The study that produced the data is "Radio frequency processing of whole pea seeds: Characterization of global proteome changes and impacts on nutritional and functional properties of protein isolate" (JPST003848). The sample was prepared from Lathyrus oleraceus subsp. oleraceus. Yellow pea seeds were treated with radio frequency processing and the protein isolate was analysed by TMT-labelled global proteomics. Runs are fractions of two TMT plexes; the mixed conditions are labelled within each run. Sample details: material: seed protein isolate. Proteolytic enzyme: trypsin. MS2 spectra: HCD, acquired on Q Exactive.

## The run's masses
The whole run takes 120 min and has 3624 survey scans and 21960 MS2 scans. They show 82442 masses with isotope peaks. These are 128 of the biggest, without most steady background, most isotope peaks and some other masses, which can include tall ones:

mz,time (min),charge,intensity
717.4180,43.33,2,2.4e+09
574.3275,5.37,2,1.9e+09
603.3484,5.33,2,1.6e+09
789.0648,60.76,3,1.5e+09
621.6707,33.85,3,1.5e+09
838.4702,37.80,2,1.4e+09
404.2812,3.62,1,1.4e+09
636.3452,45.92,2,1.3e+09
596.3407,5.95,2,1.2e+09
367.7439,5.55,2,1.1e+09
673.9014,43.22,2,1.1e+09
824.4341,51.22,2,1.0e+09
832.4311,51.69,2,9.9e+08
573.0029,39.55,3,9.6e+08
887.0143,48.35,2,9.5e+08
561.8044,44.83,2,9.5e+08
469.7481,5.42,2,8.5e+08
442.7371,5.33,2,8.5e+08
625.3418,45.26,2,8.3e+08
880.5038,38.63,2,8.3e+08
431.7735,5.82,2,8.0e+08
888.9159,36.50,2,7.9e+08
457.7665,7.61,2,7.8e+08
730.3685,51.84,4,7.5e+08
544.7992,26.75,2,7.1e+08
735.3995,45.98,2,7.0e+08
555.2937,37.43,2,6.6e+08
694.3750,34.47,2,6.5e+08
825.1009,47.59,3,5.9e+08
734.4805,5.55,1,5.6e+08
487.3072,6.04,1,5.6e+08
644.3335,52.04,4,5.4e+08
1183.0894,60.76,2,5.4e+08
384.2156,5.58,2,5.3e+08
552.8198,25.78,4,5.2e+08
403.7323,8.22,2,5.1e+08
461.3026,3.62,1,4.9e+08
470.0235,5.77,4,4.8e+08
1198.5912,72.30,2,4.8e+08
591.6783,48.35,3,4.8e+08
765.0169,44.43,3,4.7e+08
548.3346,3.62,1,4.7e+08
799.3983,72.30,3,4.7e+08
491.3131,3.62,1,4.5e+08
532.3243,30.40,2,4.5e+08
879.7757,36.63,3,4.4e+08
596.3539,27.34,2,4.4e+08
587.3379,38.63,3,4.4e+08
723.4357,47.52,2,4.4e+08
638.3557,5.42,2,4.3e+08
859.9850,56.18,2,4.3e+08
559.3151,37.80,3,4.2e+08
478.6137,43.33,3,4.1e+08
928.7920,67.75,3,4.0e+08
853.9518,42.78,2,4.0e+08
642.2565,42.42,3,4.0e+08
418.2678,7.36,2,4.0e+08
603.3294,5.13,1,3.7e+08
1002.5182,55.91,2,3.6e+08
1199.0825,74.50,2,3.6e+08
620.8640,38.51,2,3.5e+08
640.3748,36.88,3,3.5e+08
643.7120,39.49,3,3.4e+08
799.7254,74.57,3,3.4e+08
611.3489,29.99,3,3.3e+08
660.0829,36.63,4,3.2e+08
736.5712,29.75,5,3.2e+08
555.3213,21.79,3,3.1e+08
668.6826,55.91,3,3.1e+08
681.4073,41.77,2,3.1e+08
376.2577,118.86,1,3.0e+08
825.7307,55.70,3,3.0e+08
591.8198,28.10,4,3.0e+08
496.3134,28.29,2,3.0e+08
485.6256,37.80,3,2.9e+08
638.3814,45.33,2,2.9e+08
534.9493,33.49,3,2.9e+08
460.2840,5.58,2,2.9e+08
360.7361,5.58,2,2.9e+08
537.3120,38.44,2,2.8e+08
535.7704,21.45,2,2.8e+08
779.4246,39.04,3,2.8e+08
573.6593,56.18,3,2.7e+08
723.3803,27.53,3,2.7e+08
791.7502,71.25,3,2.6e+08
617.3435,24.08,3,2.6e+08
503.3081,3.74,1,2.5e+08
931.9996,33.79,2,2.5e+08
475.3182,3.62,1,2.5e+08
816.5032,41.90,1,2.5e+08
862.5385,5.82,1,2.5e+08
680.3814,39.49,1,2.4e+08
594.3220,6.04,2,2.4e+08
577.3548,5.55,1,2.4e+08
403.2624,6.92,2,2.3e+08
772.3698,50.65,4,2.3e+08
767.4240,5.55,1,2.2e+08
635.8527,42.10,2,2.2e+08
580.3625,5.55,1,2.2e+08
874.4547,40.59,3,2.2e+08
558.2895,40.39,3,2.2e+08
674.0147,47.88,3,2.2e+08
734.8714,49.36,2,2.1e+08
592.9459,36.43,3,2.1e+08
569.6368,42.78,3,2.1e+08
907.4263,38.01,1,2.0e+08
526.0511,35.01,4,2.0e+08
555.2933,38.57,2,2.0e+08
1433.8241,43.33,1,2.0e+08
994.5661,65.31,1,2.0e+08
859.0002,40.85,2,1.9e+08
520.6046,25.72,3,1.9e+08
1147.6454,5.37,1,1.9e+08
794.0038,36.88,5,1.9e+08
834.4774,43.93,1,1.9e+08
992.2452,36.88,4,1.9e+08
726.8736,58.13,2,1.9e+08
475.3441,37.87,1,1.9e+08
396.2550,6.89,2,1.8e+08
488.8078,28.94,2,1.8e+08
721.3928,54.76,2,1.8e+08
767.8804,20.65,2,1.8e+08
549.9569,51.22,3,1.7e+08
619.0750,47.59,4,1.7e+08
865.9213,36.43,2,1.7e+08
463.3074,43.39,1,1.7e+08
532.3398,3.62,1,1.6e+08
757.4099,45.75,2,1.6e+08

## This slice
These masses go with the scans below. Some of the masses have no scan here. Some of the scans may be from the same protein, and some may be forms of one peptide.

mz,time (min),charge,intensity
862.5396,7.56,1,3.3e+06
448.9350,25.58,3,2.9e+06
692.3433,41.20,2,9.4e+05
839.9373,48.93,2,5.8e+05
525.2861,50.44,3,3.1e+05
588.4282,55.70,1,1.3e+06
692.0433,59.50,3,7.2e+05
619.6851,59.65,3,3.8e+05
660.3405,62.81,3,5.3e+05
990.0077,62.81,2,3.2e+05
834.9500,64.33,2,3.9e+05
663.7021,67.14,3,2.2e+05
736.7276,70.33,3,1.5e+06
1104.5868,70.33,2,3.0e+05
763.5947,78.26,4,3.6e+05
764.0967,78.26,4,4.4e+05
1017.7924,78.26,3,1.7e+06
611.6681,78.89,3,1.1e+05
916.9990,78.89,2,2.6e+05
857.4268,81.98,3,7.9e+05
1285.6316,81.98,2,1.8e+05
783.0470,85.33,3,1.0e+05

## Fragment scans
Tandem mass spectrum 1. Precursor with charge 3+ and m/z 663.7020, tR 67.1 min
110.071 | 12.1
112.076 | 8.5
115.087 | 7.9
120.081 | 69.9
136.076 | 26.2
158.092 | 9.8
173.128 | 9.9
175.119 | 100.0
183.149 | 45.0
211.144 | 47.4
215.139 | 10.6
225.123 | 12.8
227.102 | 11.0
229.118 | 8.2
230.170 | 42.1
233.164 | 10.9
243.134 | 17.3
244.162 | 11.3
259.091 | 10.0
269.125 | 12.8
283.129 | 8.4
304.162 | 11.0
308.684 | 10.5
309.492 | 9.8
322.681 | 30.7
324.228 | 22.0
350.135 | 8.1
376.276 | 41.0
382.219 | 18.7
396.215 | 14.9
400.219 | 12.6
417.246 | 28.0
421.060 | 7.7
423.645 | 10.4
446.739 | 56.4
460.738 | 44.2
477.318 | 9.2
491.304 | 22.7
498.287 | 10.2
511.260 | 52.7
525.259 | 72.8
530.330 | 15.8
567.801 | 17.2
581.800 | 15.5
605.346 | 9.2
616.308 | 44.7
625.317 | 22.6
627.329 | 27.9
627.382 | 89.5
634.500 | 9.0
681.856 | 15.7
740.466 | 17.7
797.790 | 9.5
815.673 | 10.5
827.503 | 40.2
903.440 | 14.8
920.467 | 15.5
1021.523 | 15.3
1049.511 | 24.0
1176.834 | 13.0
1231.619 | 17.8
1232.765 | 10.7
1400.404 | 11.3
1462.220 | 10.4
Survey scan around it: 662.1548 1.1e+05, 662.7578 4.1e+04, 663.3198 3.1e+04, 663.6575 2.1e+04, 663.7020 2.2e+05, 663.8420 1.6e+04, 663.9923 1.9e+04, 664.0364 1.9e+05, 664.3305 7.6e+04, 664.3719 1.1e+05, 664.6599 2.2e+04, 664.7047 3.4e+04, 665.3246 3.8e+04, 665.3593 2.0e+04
Likeliest peptide: (tmt)-REEFEELSLPILER
Conf.: 99%
From: Ig-like domain-containing protein (KIW84_077127, A0A9D4VYB9)
Peaks accounted for: F immonium (120.08) | y1-NH3 (158.09) | y1 (175.12) | internal LP-CO (183.15) | internal LP (211.14) | internal EL-CO (215.14) | internal EL-H2O (225.12) | cleaved tag (230.17) | internal EL (243.13) | internal EE (259.09) | y2 (304.16) | b3^2+ (322.68) | internal LPI (324.23) | b4^2+ (396.22) | y3-NH3 (400.22) | y3 (417.25) | b5^2+ (460.74) | b2-NH3 (498.29) | b6^2+ (525.26) | y4 (530.33) | b7^2+ (581.80) | b8-H2O^2+ (616.31) | b8^2+ (625.32) | b3-NH3 (627.33) | y5 (627.38) | b9^2+ (681.86) | y6 (740.47) | y7 (827.50) | b5-NH3 (903.44) | b5 (920.47) | b6 (1049.51) | b8-H2O (1231.62)

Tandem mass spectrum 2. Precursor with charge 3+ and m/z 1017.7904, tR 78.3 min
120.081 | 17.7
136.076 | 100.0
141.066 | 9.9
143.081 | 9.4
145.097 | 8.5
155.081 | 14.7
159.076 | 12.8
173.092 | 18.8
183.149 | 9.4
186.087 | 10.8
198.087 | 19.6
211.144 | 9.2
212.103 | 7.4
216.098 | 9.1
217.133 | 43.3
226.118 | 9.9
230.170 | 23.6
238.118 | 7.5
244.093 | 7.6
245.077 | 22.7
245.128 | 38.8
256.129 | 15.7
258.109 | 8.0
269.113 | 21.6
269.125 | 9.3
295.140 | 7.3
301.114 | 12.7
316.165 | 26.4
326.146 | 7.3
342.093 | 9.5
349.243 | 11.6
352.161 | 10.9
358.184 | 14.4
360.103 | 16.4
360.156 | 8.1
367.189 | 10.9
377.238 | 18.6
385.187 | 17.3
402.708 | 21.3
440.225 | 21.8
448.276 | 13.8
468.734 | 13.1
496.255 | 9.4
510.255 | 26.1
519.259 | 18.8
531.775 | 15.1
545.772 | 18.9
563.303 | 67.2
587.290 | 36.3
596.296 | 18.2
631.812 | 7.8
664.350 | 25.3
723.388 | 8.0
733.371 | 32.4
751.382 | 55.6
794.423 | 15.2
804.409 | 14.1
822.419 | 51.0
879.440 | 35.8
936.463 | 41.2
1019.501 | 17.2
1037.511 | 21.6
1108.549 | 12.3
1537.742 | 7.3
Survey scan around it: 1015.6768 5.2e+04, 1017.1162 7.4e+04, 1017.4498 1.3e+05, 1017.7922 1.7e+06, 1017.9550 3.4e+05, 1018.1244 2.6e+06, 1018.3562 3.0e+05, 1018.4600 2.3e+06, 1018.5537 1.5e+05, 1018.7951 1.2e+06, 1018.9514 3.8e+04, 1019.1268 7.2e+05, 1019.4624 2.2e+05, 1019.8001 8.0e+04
Likeliest peptide: (tmt)-FADTSAGGTATAAADPFASAGGADEDDLYS
Conf.: 90%
From: a variant or close relative of AAA ATPase cdc48 (KIW84_031612, A0A9D4XVS1)
Peaks accounted for: F immonium (120.08) | Y immonium (136.08) | internal SA-H2O (141.07) | internal AA (143.08) | internal TA-CO (145.10) | internal TA-H2O (155.08) | internal SA (159.08) | internal TA (173.09) | internal AGG (186.09) | internal SAG-H2O (198.09) | internal SAG (216.10) | internal PF-CO (217.13) | cleaved tag (230.17) | internal GAD (244.09) | internal DE (245.08) | internal PF (245.13) | internal AAD (258.11) | y2 (269.11) | internal GGAD (301.11) | internal PFA (316.17) | internal DED-H2O (342.09) | a1 (349.24) | internal DED (360.10) | internal DPF (360.16) | b1 (377.24) | b2 (448.28) | b3 (563.30) | b4 (664.35) | a5 (723.39) | b5-H2O (733.37) | b5 (751.38) | a6 (794.42) | b6-H2O (804.41) | b6 (822.42) | b7 (879.44) | b8 (936.46) | b9-H2O (1019.50) | b9 (1037.51) | b10 (1108.55) | b15 (1537.74)

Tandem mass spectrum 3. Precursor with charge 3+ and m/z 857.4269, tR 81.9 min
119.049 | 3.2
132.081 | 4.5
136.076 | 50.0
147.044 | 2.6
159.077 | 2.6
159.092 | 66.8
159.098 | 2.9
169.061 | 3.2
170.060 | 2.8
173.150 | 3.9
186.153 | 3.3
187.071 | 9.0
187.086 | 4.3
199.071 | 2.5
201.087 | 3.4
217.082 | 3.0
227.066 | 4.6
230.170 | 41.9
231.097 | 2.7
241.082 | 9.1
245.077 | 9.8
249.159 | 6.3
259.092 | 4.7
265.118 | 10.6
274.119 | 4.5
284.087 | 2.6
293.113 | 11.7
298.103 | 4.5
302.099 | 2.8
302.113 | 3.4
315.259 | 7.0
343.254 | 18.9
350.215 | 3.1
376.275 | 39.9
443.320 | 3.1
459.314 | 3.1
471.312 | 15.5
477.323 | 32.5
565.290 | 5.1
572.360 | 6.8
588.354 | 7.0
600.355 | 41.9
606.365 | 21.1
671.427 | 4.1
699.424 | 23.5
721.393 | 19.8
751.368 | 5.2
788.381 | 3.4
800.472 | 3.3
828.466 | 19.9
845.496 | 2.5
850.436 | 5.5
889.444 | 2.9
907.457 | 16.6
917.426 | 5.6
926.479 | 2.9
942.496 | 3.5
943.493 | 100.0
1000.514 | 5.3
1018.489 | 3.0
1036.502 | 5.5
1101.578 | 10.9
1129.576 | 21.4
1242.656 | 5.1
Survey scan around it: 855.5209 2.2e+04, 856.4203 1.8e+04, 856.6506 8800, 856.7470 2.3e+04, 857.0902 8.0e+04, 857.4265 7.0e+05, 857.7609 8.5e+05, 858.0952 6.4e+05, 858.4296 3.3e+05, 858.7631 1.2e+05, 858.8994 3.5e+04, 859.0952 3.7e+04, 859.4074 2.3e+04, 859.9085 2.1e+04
Likeliest peptide: (tmt)-LQEVEDWLYEEGEDETK(tmt)
Conf.: 99%
From: Ig-like domain-containing protein (KIW84_077127, A0A9D4VYB9)
Peaks accounted for: Y immonium (136.08) | internal EG-CO (159.08) | W immonium (159.09) | internal EG-H2O (169.06) | internal EG (187.07) | internal ED-CO (217.08) | internal ED-H2O (227.07) | cleaved tag (230.17) | internal ET (231.10) | internal EE-H2O (241.08) | internal ED (245.08) | internal EE (259.09) | internal YE-CO (265.12) | internal DW-CO (274.12) | internal GED-H2O (284.09) | internal YE (293.11) | internal GED (302.10) | internal DW (302.11) | a1 (315.26) | b1 (343.25) | y1 (376.28) | a2 (443.32) | y2-H2O (459.31) | b2 (471.31) | y2 (477.32) | a3 (572.36) | y3-H2O (588.35) | b3 (600.36) | y3 (606.37) | a4 (671.43) | b4 (699.42) | y4 (721.39) | a5 (800.47) | b5 (828.47) | y5 (850.44) | y6-H2O (889.44) | y6 (907.46) | b6 (943.49) | y7-H2O (1018.49) | y7 (1036.50) | a7 (1101.58) | b7 (1129.58) | b8 (1242.66)

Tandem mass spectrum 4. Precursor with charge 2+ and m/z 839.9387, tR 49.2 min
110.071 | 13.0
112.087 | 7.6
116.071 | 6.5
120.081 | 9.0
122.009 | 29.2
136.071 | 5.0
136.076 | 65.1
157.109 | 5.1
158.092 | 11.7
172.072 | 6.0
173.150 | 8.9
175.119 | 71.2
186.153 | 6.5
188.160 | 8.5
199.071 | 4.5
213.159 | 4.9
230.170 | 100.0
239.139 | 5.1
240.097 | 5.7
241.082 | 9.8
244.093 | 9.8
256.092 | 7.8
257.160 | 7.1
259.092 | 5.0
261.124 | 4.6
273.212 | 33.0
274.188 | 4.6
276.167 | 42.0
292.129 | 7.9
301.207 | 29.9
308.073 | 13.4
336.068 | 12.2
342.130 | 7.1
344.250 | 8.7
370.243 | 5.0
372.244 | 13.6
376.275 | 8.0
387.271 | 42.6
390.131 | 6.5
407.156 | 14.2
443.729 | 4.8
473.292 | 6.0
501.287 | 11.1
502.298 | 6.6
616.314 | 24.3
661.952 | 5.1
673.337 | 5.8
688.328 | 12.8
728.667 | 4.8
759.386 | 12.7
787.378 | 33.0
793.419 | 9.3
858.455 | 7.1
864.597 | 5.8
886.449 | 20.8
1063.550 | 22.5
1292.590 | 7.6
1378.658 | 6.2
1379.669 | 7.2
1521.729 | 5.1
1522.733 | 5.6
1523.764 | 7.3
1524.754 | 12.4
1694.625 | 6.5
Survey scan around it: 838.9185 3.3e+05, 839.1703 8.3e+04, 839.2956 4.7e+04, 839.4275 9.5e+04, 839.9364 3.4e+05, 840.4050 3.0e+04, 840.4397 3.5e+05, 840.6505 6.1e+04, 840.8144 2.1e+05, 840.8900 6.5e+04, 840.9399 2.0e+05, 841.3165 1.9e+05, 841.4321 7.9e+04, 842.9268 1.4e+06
Likeliest peptide: (tmt)-AAEDGNVYQDLVR
Conf.: 90%
From: Clathrin heavy chain (KIW84_053783, A0A9D5AJ93)
Peaks accounted for: R-NH3 immonium (112.09) | Y immonium (136.08) | y1-H2O (157.11) | y1-NH3 (158.09) | internal GN (172.07) | y1 (175.12) | internal LV (213.16) | cleaved tag (230.17) | internal QD (244.09) | y2-NH3 (257.16) | a1 (273.21) | y2 (274.19) | internal YQ (292.13) | b1 (301.21) | a2 (344.25) | y3-NH3 (370.24) | b2 (372.24) | y3 (387.27) | internal YQD (407.16) | a3 (473.29) | b3 (501.29) | y4 (502.30) | b4 (616.31) | b5 (673.34) | a6 (759.39) | b6 (787.38) | y6 (793.42) | a7 (858.46) | b7 (886.45) | y9 (1063.55) | b10 (1292.59) | y12 (1378.66) | y12 M+1 (1379.67)

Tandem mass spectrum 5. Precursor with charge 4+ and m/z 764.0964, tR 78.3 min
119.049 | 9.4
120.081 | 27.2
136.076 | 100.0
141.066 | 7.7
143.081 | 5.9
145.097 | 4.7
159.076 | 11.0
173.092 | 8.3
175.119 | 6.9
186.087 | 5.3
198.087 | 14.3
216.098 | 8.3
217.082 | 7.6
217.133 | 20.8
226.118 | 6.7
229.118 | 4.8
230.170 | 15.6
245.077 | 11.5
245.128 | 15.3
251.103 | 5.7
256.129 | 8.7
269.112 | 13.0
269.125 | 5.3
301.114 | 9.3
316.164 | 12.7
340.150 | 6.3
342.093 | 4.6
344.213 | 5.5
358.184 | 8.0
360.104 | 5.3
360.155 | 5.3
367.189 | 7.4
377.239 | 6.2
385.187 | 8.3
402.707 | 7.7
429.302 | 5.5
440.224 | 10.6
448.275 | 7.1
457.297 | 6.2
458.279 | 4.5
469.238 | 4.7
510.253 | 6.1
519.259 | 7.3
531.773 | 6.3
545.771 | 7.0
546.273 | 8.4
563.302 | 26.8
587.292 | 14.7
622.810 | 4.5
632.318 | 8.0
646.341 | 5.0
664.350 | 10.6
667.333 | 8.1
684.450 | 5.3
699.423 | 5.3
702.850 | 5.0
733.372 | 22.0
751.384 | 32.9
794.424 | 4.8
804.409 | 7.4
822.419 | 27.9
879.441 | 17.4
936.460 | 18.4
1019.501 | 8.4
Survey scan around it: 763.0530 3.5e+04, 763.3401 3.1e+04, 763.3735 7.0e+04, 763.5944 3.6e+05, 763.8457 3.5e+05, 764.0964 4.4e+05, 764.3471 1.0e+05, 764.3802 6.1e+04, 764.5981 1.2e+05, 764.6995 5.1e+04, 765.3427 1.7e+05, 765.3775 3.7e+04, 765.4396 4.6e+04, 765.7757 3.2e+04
Likeliest peptide: (tmt)-FADTSAGGTATAAADPFASAGGADEDDLYS isolated at M+2
Conf.: 90%
From: a variant or close relative of AAA ATPase cdc48 (KIW84_031612, A0A9D4XVS1)
Peaks accounted for: F immonium (120.08) | Y immonium (136.08) | internal SA-H2O (141.07) | internal AA (143.08) | internal TA-CO (145.10) | internal SA (159.08) | internal TA (173.09) | internal AGG (186.09) | internal SAG-H2O (198.09) | internal SAG (216.10) | internal DT (217.08) | internal PF-CO (217.13) | internal DL (229.12) | cleaved tag (230.17) | internal DE (245.08) | internal PF (245.13) | y2-H2O (251.10) | y2 (269.11) | internal GGAD (301.11) | internal PFA (316.16) | internal DED-H2O (342.09) | internal DED (360.10) | internal DPF (360.16) | b1 (377.24) | b2 (448.28) | b3 (563.30) | b4-H2O (646.34) | b4 (664.35) | b5-H2O (733.37) | b5 (751.38) | a6 (794.42) | b6-H2O (804.41) | b6 (822.42) | b7 (879.44) | b8 (936.46) | b9-H2O (1019.50)

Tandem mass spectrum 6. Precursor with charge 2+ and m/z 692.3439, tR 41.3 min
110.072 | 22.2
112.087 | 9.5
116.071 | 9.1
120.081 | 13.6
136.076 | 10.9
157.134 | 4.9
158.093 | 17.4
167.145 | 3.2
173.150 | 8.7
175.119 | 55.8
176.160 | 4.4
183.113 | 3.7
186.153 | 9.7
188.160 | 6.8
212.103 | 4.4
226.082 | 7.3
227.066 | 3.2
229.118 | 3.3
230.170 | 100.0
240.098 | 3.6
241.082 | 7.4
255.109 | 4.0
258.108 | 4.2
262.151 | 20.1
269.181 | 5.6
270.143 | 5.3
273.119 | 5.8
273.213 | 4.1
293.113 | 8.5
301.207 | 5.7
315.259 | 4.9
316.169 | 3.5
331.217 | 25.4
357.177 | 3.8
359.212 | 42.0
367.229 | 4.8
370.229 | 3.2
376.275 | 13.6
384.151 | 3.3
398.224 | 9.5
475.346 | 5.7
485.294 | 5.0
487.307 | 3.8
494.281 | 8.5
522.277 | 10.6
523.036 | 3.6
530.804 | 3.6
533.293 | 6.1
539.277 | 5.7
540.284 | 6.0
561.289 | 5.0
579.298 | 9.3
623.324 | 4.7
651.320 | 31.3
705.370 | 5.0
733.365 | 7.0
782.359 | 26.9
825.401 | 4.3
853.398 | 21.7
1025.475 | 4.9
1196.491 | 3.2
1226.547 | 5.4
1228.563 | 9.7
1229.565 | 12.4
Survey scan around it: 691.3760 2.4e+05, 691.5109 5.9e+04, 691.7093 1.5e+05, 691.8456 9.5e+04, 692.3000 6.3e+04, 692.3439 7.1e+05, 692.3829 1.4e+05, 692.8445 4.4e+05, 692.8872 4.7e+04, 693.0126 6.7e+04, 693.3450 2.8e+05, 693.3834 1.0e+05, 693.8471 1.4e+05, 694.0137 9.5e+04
Likeliest peptide: (tmt)-EYEMALQDR
Conf.: 98%
From: Ig-like domain-containing protein (KIW84_077127, A0A9D4VYB9)
Peaks accounted for: R-NH3 immonium (112.09) | Y immonium (136.08) | y1-NH3 (158.09) | y1 (175.12) | cleaved tag (230.17) | y2-NH3 (273.12) | internal MAL (316.17) | a1 (331.22) | internal LQD (357.18) | b1 (359.21) | a2 (494.28) | b2 (522.28) | a3 (623.32) | b3 (651.32) | y6 (733.37) | b4 (782.36) | a5 (825.40) | b5 (853.40) | y8 (1025.48)

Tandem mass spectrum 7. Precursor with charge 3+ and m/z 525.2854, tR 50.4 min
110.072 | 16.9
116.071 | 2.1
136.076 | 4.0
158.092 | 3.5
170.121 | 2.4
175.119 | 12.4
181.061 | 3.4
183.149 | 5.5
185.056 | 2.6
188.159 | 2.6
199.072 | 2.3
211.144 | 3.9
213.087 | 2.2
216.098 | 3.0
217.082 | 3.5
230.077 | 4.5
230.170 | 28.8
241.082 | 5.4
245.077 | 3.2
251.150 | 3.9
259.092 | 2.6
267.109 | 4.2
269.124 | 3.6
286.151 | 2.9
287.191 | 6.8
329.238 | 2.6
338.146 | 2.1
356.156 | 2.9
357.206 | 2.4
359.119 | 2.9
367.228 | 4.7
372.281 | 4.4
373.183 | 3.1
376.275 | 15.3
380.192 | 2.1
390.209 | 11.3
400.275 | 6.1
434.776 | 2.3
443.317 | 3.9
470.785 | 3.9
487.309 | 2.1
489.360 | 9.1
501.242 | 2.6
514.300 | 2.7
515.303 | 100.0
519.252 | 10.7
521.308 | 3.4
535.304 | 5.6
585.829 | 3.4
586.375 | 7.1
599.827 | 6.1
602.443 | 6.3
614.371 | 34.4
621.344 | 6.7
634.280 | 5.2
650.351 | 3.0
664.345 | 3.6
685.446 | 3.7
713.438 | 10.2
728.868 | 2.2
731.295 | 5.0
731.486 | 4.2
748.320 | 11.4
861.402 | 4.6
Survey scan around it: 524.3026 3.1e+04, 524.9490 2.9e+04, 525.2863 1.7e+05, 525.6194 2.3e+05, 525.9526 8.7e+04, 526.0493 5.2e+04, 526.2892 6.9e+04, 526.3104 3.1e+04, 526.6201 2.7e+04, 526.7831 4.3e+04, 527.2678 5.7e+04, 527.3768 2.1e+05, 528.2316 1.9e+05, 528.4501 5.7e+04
Likeliest peptide: (tmt)-GIDVVLNDESQR
Conf.: 99%
From: Ig-like domain-containing protein (KIW84_077127, A0A9D4VYB9)
Peaks accounted for: y1-NH3 (158.09) | y1 (175.12) | internal ES-H2O (199.07) | internal SQ (216.10) | internal ES (217.08) | internal ND (230.08) | cleaved tag (230.17) | internal DE (245.08) | y2-NH3 (286.15) | b1 (287.19) | internal NDE (359.12) | a2 (372.28) | y3-NH3 (373.18) | y3 (390.21) | b2 (400.28) | a3 (487.31) | y4-H2O (501.24) | b3 (515.30) | y4 (519.25) | a4 (586.38) | b4 (614.37) | y5 (634.28) | a5 (685.45) | b5 (713.44) | y6-NH3 (731.30) | y6 (748.32) | y7 (861.40)

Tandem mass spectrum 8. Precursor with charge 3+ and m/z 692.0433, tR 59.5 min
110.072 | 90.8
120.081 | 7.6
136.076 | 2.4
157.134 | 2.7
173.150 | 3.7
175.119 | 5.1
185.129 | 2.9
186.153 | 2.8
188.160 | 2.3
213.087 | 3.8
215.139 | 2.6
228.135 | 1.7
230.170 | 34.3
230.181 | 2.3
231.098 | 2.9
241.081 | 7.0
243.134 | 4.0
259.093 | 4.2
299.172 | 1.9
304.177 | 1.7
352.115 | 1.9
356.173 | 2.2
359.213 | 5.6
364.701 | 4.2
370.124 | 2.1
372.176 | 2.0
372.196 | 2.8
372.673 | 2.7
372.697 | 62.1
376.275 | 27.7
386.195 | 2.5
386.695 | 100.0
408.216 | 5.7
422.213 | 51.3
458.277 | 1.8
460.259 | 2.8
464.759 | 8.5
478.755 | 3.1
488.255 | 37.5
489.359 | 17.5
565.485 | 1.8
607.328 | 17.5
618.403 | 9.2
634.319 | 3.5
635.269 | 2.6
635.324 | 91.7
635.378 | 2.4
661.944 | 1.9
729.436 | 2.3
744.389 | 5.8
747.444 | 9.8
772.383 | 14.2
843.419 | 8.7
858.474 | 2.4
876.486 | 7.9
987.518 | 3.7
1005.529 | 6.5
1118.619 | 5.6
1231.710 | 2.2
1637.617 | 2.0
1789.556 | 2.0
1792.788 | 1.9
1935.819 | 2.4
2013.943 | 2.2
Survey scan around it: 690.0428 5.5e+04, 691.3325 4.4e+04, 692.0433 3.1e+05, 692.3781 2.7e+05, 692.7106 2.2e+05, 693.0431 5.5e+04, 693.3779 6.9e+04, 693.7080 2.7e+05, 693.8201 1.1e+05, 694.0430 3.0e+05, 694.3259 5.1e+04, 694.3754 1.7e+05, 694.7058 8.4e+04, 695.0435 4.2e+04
Likeliest peptide: (tmt)-EEFHAILEEEELK(tmt)
Conf.: 99%
From: Arf GTPase arf1 (KIW84_040384, A0A9D4X564)
Peaks accounted for: H immonium (110.07) | F immonium (120.08) | internal AI-CO (157.13) | internal AI (185.13) | internal LE-CO (215.14) | cleaved tag (230.17) | internal EE-CO (231.10) | internal EE-H2O (241.08) | internal LE (243.13) | internal EE (259.09) | internal FHA (356.17) | b1 (359.21) | internal LEE (372.18) | y1 (376.28) | b4^2+ (386.70) | b5^2+ (422.21) | a2 (460.26) | b6^2+ (478.76) | b2 (488.26) | y2 (489.36) | a3 (607.33) | y3 (618.40) | b3 (635.32) | y4-H2O (729.44) | a4 (744.39) | y4 (747.44) | b4 (772.38) | b5 (843.42) | y5-H2O (858.47) | y5 (876.49) | y6-H2O (987.52) | y6 (1005.53) | y7 (1118.62)

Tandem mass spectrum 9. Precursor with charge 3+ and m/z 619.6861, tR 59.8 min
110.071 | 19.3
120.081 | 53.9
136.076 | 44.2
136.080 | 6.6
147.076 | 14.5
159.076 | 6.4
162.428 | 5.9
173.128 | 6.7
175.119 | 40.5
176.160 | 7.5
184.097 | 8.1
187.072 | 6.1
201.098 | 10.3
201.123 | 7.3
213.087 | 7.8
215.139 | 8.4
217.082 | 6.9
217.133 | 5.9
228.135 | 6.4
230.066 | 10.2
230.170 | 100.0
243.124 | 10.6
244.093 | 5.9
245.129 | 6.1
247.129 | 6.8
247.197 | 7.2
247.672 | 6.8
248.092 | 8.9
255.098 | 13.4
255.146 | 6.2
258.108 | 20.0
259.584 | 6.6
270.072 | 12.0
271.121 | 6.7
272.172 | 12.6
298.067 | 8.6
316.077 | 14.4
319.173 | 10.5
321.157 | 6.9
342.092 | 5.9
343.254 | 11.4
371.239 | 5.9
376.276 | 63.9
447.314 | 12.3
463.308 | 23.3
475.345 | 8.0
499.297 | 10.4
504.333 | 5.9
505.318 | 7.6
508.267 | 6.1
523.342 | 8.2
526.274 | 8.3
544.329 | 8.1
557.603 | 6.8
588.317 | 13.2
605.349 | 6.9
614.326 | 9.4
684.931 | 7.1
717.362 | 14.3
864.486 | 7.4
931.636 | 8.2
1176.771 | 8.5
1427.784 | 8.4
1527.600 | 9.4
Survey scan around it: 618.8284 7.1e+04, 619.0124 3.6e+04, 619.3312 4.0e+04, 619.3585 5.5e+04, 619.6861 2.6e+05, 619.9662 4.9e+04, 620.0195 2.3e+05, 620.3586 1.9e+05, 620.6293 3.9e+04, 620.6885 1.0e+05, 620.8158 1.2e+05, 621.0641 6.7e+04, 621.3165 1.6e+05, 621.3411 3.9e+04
Likeliest peptide: unassigned

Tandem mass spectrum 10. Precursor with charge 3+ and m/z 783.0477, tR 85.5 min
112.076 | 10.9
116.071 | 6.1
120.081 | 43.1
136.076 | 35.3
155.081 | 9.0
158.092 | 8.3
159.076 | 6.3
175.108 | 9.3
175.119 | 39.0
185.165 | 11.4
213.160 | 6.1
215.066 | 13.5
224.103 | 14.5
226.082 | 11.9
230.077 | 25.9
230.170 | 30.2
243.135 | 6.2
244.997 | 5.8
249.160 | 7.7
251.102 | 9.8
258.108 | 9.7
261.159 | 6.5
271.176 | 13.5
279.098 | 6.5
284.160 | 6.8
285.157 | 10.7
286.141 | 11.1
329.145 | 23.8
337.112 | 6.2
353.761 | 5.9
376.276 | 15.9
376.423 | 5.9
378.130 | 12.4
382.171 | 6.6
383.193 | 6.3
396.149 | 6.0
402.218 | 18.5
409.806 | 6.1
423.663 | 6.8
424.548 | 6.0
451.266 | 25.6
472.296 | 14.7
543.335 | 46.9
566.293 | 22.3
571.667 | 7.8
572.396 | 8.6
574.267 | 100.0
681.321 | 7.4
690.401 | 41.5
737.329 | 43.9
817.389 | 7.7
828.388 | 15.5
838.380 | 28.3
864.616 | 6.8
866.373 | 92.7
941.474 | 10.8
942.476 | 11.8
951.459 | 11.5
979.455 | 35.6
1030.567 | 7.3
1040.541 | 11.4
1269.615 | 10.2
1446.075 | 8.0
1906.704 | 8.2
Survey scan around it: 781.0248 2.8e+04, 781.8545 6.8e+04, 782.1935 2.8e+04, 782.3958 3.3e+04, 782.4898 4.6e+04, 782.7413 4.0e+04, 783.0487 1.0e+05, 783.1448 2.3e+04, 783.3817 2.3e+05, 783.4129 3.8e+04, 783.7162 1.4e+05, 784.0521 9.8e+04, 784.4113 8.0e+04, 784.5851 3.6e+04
Likeliest peptide: (tmt)-GDGDYELVNDVIFDDYLR
Conf.: 99%
From: Malate dehydrogenase [NADP], chloroplastic (P21528)
Peaks accounted for: F immonium (120.08) | Y immonium (136.08) | y1-NH3 (158.09) | y1 (175.12) | internal LV-CO (185.17) | internal LV (213.16) | internal ND (230.08) | cleaved tag (230.17) | internal EL (243.14) | internal DY-CO (251.10) | internal IF (261.16) | y2-NH3 (271.18) | internal DY (279.10) | internal VND (329.15) | internal FDD (378.13) | b2 (402.22) | y3 (451.27) | y4 (566.29) | b4 (574.27) | y5 (681.32) | b5 (737.33) | y6 (828.39) | a6 (838.38) | b6 (866.37) | y7 (941.47) | y7 M+1 (942.48) | a7 (951.46) | b7 (979.46) | y8 (1040.54) | y10 (1269.62)

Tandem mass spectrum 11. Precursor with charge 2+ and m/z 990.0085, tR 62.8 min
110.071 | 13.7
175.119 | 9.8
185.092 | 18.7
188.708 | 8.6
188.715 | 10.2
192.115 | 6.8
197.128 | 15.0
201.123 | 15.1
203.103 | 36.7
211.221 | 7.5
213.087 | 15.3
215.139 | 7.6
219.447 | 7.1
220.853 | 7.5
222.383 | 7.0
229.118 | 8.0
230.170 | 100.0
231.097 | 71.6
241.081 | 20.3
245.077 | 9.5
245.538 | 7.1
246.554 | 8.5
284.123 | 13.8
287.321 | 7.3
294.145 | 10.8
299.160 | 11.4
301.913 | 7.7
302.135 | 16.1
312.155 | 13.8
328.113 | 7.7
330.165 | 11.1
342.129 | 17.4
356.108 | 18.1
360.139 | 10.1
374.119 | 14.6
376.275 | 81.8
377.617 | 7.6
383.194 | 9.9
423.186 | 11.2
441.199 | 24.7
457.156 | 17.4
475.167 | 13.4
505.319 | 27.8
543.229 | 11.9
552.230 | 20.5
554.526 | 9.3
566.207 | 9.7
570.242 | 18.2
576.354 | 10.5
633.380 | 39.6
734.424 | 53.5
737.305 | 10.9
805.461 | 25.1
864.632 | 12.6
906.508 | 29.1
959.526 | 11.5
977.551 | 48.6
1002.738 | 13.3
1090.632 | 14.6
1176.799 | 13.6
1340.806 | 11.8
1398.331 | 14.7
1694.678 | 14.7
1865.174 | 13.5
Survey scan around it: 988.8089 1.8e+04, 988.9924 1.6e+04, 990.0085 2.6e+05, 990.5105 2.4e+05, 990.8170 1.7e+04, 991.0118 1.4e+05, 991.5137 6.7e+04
Likeliest peptide: TEEDLTEAIATATGAEK(tmt)
Conf.: 99%
From: Pyruvate decarboxylase 1 (PDC1, P51850)
Peaks accounted for: internal LT-H2O (197.13) | internal DL-CO (201.12) | a2 (203.10) | b2-H2O (213.09) | internal LT (215.14) | internal DL (229.12) | cleaved tag (230.17) | b2 (231.10) | internal ED (245.08) | internal TEA-H2O (284.12) | internal TEA (302.14) | internal DLT-H2O (312.16) | internal DLT (330.17) | b3-H2O (342.13) | internal EED-H2O (356.11) | b3 (360.14) | internal EED (374.12) | y1 (376.28) | b4-H2O (457.16) | b4 (475.17) | y2 (505.32) | b5-H2O (570.24) | y3 (576.35) | y4 (633.38) | y5 (734.42) | y6 (805.46) | y7 (906.51) | y8-H2O (959.53) | y8 (977.55) | y9 (1090.63)

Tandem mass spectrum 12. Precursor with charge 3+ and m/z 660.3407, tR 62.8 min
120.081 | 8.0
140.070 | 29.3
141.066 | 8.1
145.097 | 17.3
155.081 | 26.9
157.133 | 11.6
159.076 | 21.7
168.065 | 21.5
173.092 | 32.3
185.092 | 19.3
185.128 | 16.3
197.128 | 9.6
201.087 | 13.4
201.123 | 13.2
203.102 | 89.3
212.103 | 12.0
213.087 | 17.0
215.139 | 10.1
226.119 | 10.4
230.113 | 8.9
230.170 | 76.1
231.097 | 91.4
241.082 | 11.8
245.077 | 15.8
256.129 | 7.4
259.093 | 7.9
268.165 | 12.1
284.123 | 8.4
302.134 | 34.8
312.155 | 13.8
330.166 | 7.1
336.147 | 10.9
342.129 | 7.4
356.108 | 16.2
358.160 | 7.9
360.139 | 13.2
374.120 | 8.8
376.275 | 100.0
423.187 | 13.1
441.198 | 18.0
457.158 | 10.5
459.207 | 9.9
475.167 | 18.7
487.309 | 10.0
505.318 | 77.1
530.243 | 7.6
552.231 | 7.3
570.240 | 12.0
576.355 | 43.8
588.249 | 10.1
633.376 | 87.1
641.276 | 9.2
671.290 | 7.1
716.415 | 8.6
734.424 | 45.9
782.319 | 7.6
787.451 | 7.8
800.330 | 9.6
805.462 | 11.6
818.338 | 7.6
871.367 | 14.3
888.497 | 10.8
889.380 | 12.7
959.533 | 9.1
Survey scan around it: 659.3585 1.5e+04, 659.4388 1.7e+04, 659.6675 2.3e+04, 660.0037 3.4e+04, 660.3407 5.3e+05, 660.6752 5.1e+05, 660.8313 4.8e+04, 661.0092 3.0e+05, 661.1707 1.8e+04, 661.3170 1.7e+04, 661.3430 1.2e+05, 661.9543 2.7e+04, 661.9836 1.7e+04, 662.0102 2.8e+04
The same neutral mass as scan 11, at another charge and at about the same time. The peaks in common include scan 11's b3, b4, y1, y2, y3, y4, y5 and y6.
Likeliest peptide: TEEDLTEAIATATGAEK(tmt)
Conf.: 99%
From: Pyruvate decarboxylase 1 (PDC1, P51850)
Peaks accounted for: internal TG-H2O (141.07) | internal AT-CO (145.10) | internal AT-H2O (155.08) | internal AI-CO (157.13) | internal TG (159.08) | internal AT (173.09) | internal AI (185.13) | internal LT-H2O (197.13) | internal EA (201.09) | a2 (203.10) | internal ATG-H2O (212.10) | b2-H2O (213.09) | internal LT (215.14) | internal ATG (230.11) | cleaved tag (230.17) | b2 (231.10) | internal EE-H2O (241.08) | internal ED (245.08) | internal EE (259.09) | internal TEA-H2O (284.12) | internal TEA (302.13) | internal DLT-H2O (312.16) | internal DLT (330.17) | b3-H2O (342.13) | internal EED-H2O (356.11) | internal EDL (358.16) | b3 (360.14) | internal EED (374.12) | y1 (376.28) | b4-H2O (457.16) | internal EDLT (459.21) | b4 (475.17) | y2-H2O (487.31) | y2 (505.32) | b5-H2O (570.24) | y3 (576.36) | b5 (588.25) | y4 (633.38) | b6-H2O (671.29) | y5-H2O (716.42) | y5 (734.42) | y6-H2O (787.45) | b7-H2O (800.33) | y6 (805.46) | b7 (818.34) | b8-H2O (871.37) | y7-H2O (888.50) | b8 (889.38) | y8-H2O (959.53)

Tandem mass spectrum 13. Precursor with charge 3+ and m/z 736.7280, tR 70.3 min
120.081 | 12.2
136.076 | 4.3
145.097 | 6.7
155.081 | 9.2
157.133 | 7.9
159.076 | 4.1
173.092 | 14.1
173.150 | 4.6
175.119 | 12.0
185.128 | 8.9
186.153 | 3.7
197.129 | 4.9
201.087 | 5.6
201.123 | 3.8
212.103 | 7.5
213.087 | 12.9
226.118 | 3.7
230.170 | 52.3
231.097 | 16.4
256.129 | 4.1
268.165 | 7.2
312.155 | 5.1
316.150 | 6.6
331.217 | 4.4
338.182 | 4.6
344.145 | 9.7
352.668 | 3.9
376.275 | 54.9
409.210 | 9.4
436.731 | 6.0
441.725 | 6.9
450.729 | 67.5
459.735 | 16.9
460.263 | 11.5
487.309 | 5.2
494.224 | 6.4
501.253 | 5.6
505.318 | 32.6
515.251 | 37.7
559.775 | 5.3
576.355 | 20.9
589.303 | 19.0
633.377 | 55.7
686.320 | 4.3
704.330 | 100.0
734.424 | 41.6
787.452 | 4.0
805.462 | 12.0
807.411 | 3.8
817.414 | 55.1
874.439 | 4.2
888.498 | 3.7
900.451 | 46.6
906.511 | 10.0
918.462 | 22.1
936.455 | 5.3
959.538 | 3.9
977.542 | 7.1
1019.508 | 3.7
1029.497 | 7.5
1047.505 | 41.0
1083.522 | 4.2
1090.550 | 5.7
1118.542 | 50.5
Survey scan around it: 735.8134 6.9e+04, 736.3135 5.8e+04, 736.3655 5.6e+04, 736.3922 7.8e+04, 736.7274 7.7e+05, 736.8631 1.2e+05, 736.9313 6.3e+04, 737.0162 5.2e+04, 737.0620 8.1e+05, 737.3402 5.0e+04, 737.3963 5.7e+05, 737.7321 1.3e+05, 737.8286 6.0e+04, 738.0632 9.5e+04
Against scan 11, the neutral mass is about 229.16 Da heavier. Recurring here: that scan's y1, y2, y3, y4, y5, y6, y7 and y8. Shifted by that mass: that scan's b2 to 460.26, b3 to 589.30, b4 to 704.33.
Likeliest peptide: (tmt)-TEEDLTEAIATATGAEK(tmt)
Conf.: 99%
From: Pyruvate decarboxylase 1 (PDC1, P51850)
Peaks accounted for: internal AT-CO (145.10) | internal AT-H2O (155.08) | internal AI-CO (157.13) | internal TG (159.08) | internal AT (173.09) | internal AI (185.13) | internal EA (201.09) | internal TE-H2O (213.09) | cleaved tag (230.17) | internal TE (231.10) | b1 (331.22) | y1 (376.28) | b2 (460.26) | y2-H2O (487.31) | y2 (505.32) | y3 (576.36) | b3 (589.30) | y4 (633.38) | b4-H2O (686.32) | b4 (704.33) | y5 (734.42) | y6-H2O (787.45) | y6 (805.46) | b5 (817.41) | y7-H2O (888.50) | b6-H2O (900.45) | y7 (906.51) | b6 (918.46) | y8-H2O (959.54) | y8 (977.54) | a7 (1019.51) | b7-H2O (1029.50) | b7 (1047.51) | a8 (1090.55) | b8 (1118.54)

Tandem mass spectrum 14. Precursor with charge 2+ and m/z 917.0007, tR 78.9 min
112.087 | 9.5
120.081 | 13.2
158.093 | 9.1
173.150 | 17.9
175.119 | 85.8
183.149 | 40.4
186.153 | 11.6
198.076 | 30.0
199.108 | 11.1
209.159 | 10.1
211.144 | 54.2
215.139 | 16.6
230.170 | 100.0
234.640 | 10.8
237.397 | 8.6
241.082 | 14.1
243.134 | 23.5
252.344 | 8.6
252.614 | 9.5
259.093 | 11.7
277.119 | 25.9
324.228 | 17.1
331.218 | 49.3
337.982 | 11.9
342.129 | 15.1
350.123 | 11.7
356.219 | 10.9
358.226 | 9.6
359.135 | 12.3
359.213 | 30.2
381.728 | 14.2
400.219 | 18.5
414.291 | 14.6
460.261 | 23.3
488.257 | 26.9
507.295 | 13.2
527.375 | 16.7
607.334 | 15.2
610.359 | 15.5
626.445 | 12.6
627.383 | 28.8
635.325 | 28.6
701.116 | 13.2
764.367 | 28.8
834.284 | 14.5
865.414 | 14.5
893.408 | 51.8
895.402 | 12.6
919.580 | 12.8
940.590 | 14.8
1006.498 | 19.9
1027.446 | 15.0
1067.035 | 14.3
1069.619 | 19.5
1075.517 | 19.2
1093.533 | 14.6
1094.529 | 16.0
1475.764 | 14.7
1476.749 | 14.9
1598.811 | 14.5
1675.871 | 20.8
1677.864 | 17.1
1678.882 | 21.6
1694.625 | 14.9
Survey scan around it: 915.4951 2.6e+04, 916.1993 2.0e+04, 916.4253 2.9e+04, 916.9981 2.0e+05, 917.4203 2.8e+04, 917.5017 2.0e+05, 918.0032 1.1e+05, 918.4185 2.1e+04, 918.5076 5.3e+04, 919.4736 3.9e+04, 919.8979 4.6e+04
Relative to scan 1, this peptide measures about 156.10 Da lighter. The peaks in common include scan 1's y1 and y5. Moved by the same mass: that scan's b5 to 764.37 (b4 here), b6 to 893.41 (b5 here).
Likeliest peptide: (tmt)-EEFEELSLPILER
Conf.: 99%
From: Ig-like domain-containing protein (KIW84_077127, A0A9D4VYB9)
Peaks accounted for: R-NH3 immonium (112.09) | F immonium (120.08) | y1-NH3 (158.09) | y1 (175.12) | cleaved tag (230.17) | internal LPI (324.23) | a1 (331.22) | internal ILE (356.22) | b1 (359.21) | y3-NH3 (400.22) | a2 (460.26) | b2 (488.26) | a3 (607.33) | y5-NH3 (610.36) | y5 (627.38) | b3 (635.33) | b4 (764.37) | a5 (865.41) | b5 (893.41) | y8 (940.59) | b6 (1006.50) | y9 (1069.62) | b7-H2O (1075.52) | b7 (1093.53) | b7 M+1 (1094.53)

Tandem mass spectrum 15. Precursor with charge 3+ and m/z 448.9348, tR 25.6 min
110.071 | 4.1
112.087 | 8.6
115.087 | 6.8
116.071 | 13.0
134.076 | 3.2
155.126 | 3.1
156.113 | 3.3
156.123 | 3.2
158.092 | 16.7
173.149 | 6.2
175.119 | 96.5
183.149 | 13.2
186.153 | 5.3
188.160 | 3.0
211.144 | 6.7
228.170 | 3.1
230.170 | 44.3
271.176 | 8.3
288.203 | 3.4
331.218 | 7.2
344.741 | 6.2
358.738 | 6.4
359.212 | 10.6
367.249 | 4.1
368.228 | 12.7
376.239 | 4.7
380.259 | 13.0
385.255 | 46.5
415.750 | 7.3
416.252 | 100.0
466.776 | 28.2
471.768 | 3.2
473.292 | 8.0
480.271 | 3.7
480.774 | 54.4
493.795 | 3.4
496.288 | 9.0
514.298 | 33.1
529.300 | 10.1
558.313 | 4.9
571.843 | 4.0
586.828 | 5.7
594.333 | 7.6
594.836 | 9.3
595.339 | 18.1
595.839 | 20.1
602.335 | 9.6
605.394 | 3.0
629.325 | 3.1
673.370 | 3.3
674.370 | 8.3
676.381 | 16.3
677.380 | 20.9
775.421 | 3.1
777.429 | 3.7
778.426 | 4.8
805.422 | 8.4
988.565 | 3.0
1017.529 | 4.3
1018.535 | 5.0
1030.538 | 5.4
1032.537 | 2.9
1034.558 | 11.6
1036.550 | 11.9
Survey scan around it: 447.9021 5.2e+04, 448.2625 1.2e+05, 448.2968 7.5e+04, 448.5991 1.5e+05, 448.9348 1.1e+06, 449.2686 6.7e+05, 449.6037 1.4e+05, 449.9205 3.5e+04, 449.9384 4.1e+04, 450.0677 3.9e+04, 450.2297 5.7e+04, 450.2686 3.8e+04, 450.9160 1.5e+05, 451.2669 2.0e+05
Likeliest peptide: (tmt)-EK(tmt)DEPLR
Conf.: 99%
From: Pyruvate decarboxylase 1 (PDC1, P51850)
Peaks accounted for: R-NH3 immonium (112.09) | y1-NH3 (158.09) | y1 (175.12) | internal PL-CO (183.15) | internal PL (211.14) | cleaved tag (230.17) | y2-NH3 (271.18) | y2 (288.20) | a1 (331.22) | b2^2+ (358.74) | b1 (359.21) | y3-NH3 (368.23) | y3 (385.26) | b3^2+ (416.25) | b4-H2O^2+ (471.77) | internal K(tmt)D (473.29) | b4^2+ (480.77) | y6^2+ (493.80) | y4-H2O (496.29) | y4 (514.30) | b5^2+ (529.30) | internal K(tmt)DE (602.34) | y5 (629.33)

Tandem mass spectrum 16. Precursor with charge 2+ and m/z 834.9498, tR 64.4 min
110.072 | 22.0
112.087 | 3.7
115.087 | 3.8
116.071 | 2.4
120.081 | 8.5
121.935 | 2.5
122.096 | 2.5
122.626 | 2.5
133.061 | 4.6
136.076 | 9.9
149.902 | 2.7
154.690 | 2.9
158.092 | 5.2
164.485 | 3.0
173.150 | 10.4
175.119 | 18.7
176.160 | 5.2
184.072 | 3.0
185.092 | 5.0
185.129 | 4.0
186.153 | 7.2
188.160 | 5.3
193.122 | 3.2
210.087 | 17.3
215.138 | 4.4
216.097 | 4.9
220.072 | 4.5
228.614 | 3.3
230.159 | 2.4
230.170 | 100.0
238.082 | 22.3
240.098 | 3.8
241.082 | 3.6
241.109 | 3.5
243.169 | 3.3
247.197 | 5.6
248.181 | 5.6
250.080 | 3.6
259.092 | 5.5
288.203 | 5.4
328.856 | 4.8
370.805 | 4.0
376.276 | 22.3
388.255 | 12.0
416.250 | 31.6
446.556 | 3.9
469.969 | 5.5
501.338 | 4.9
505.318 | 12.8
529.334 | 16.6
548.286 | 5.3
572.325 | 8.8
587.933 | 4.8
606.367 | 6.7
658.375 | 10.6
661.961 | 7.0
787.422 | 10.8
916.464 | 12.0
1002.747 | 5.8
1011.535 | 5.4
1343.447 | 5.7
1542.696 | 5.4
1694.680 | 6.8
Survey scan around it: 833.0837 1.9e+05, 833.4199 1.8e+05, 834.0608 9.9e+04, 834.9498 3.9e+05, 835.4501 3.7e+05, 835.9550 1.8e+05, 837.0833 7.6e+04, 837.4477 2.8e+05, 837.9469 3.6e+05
Likeliest peptide: (tmt)-WLEEEFTEK(tmt)
Conf.: 99%
From: Malate dehydrogenase [NADP], chloroplastic (P21528)
Peaks accounted for: F immonium (120.08) | cleaved tag (230.17) | y1 (376.28) | a1 (388.26) | b1 (416.25) | a2 (501.34) | y2 (505.32) | b2 (529.33) | y3 (606.37) | b3 (658.38) | b4 (787.42) | b5 (916.46)

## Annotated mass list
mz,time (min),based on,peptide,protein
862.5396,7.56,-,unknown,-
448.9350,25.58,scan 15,(tmt)-EK(tmt)DEPLR,PDC1
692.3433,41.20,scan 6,(tmt)-EYEMALQDR,Ig-like domain-containing protein (A0A9D4VYB9)
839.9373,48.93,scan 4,(tmt)-AAEDGNVYQDLVR,Clathrin heavy chain (A0A9D5AJ93)
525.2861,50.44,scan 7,(tmt)-GIDVVLNDESQR,Ig-like domain-containing protein (A0A9D4VYB9)
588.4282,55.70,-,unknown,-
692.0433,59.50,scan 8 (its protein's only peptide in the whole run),(tmt)-EEFHAILEEEELK(tmt),Arf GTPase arf1 (A0A9D4X564) (rests on one peptide)
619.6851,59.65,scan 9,unknown,-
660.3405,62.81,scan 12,TEEDLTEAIATATGAEK(tmt),PDC1
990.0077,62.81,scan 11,TEEDLTEAIATATGAEK(tmt),PDC1
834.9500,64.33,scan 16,(tmt)-WLEEEFTEK(tmt),"Malate dehydrogenase [NADP], chloroplastic (P21528)"
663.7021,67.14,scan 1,(tmt)-REEFEELSLPILER,Ig-like domain-containing protein (A0A9D4VYB9)
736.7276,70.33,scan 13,(tmt)-TEEDLTEAIATATGAEK(tmt),PDC1
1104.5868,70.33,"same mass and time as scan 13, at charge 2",(tmt)-TEEDLTEAIATATGAEK(tmt),PDC1
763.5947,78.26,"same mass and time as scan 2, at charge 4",(tmt)-FADTSAGGTATAAADPFASAGGADEDDLYS,a variant or close relative of AAA ATPase cdc48 (A0A9D4XVS1)
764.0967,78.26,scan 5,(tmt)-FADTSAGGTATAAADPFASAGGADEDDLYS isolated at M+2,a variant or close relative of AAA ATPase cdc48 (A0A9D4XVS1)
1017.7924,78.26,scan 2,(tmt)-FADTSAGGTATAAADPFASAGGADEDDLYS,a variant or close relative of AAA ATPase cdc48 (A0A9D4XVS1)
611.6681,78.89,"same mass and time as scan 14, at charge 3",(tmt)-EEFEELSLPILER,Ig-like domain-containing protein (A0A9D4VYB9)
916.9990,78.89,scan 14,(tmt)-EEFEELSLPILER,Ig-like domain-containing protein (A0A9D4VYB9)
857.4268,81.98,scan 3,(tmt)-LQEVEDWLYEEGEDETK(tmt),Ig-like domain-containing protein (A0A9D4VYB9)
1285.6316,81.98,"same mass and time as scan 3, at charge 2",(tmt)-LQEVEDWLYEEGEDETK(tmt),Ig-like domain-containing protein (A0A9D4VYB9)
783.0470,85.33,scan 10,(tmt)-GDGDYELVNDVIFDDYLR,"Malate dehydrogenase [NADP], chloroplastic (P21528)"

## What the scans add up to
- Scans 1, 3, 6, 7 and 14: 5 peptides of Ig-like domain-containing protein (KIW84_077127, A0A9D4VYB9). These scans cover residues 22-33, 300-313, 605-613 and 656-672 of its 849 residues.
- Scans 10 and 16: 2 peptides of Malate dehydrogenase [NADP], chloroplastic (P21528). These scans cover residues 308-316 and 384-401 of its 441 residues.
- Scans 11, 12, 13 and 15: 2 peptides of Pyruvate decarboxylase 1 (PDC1, P51850). These scans cover residues 390-396 and 540-556 of its 593 residues.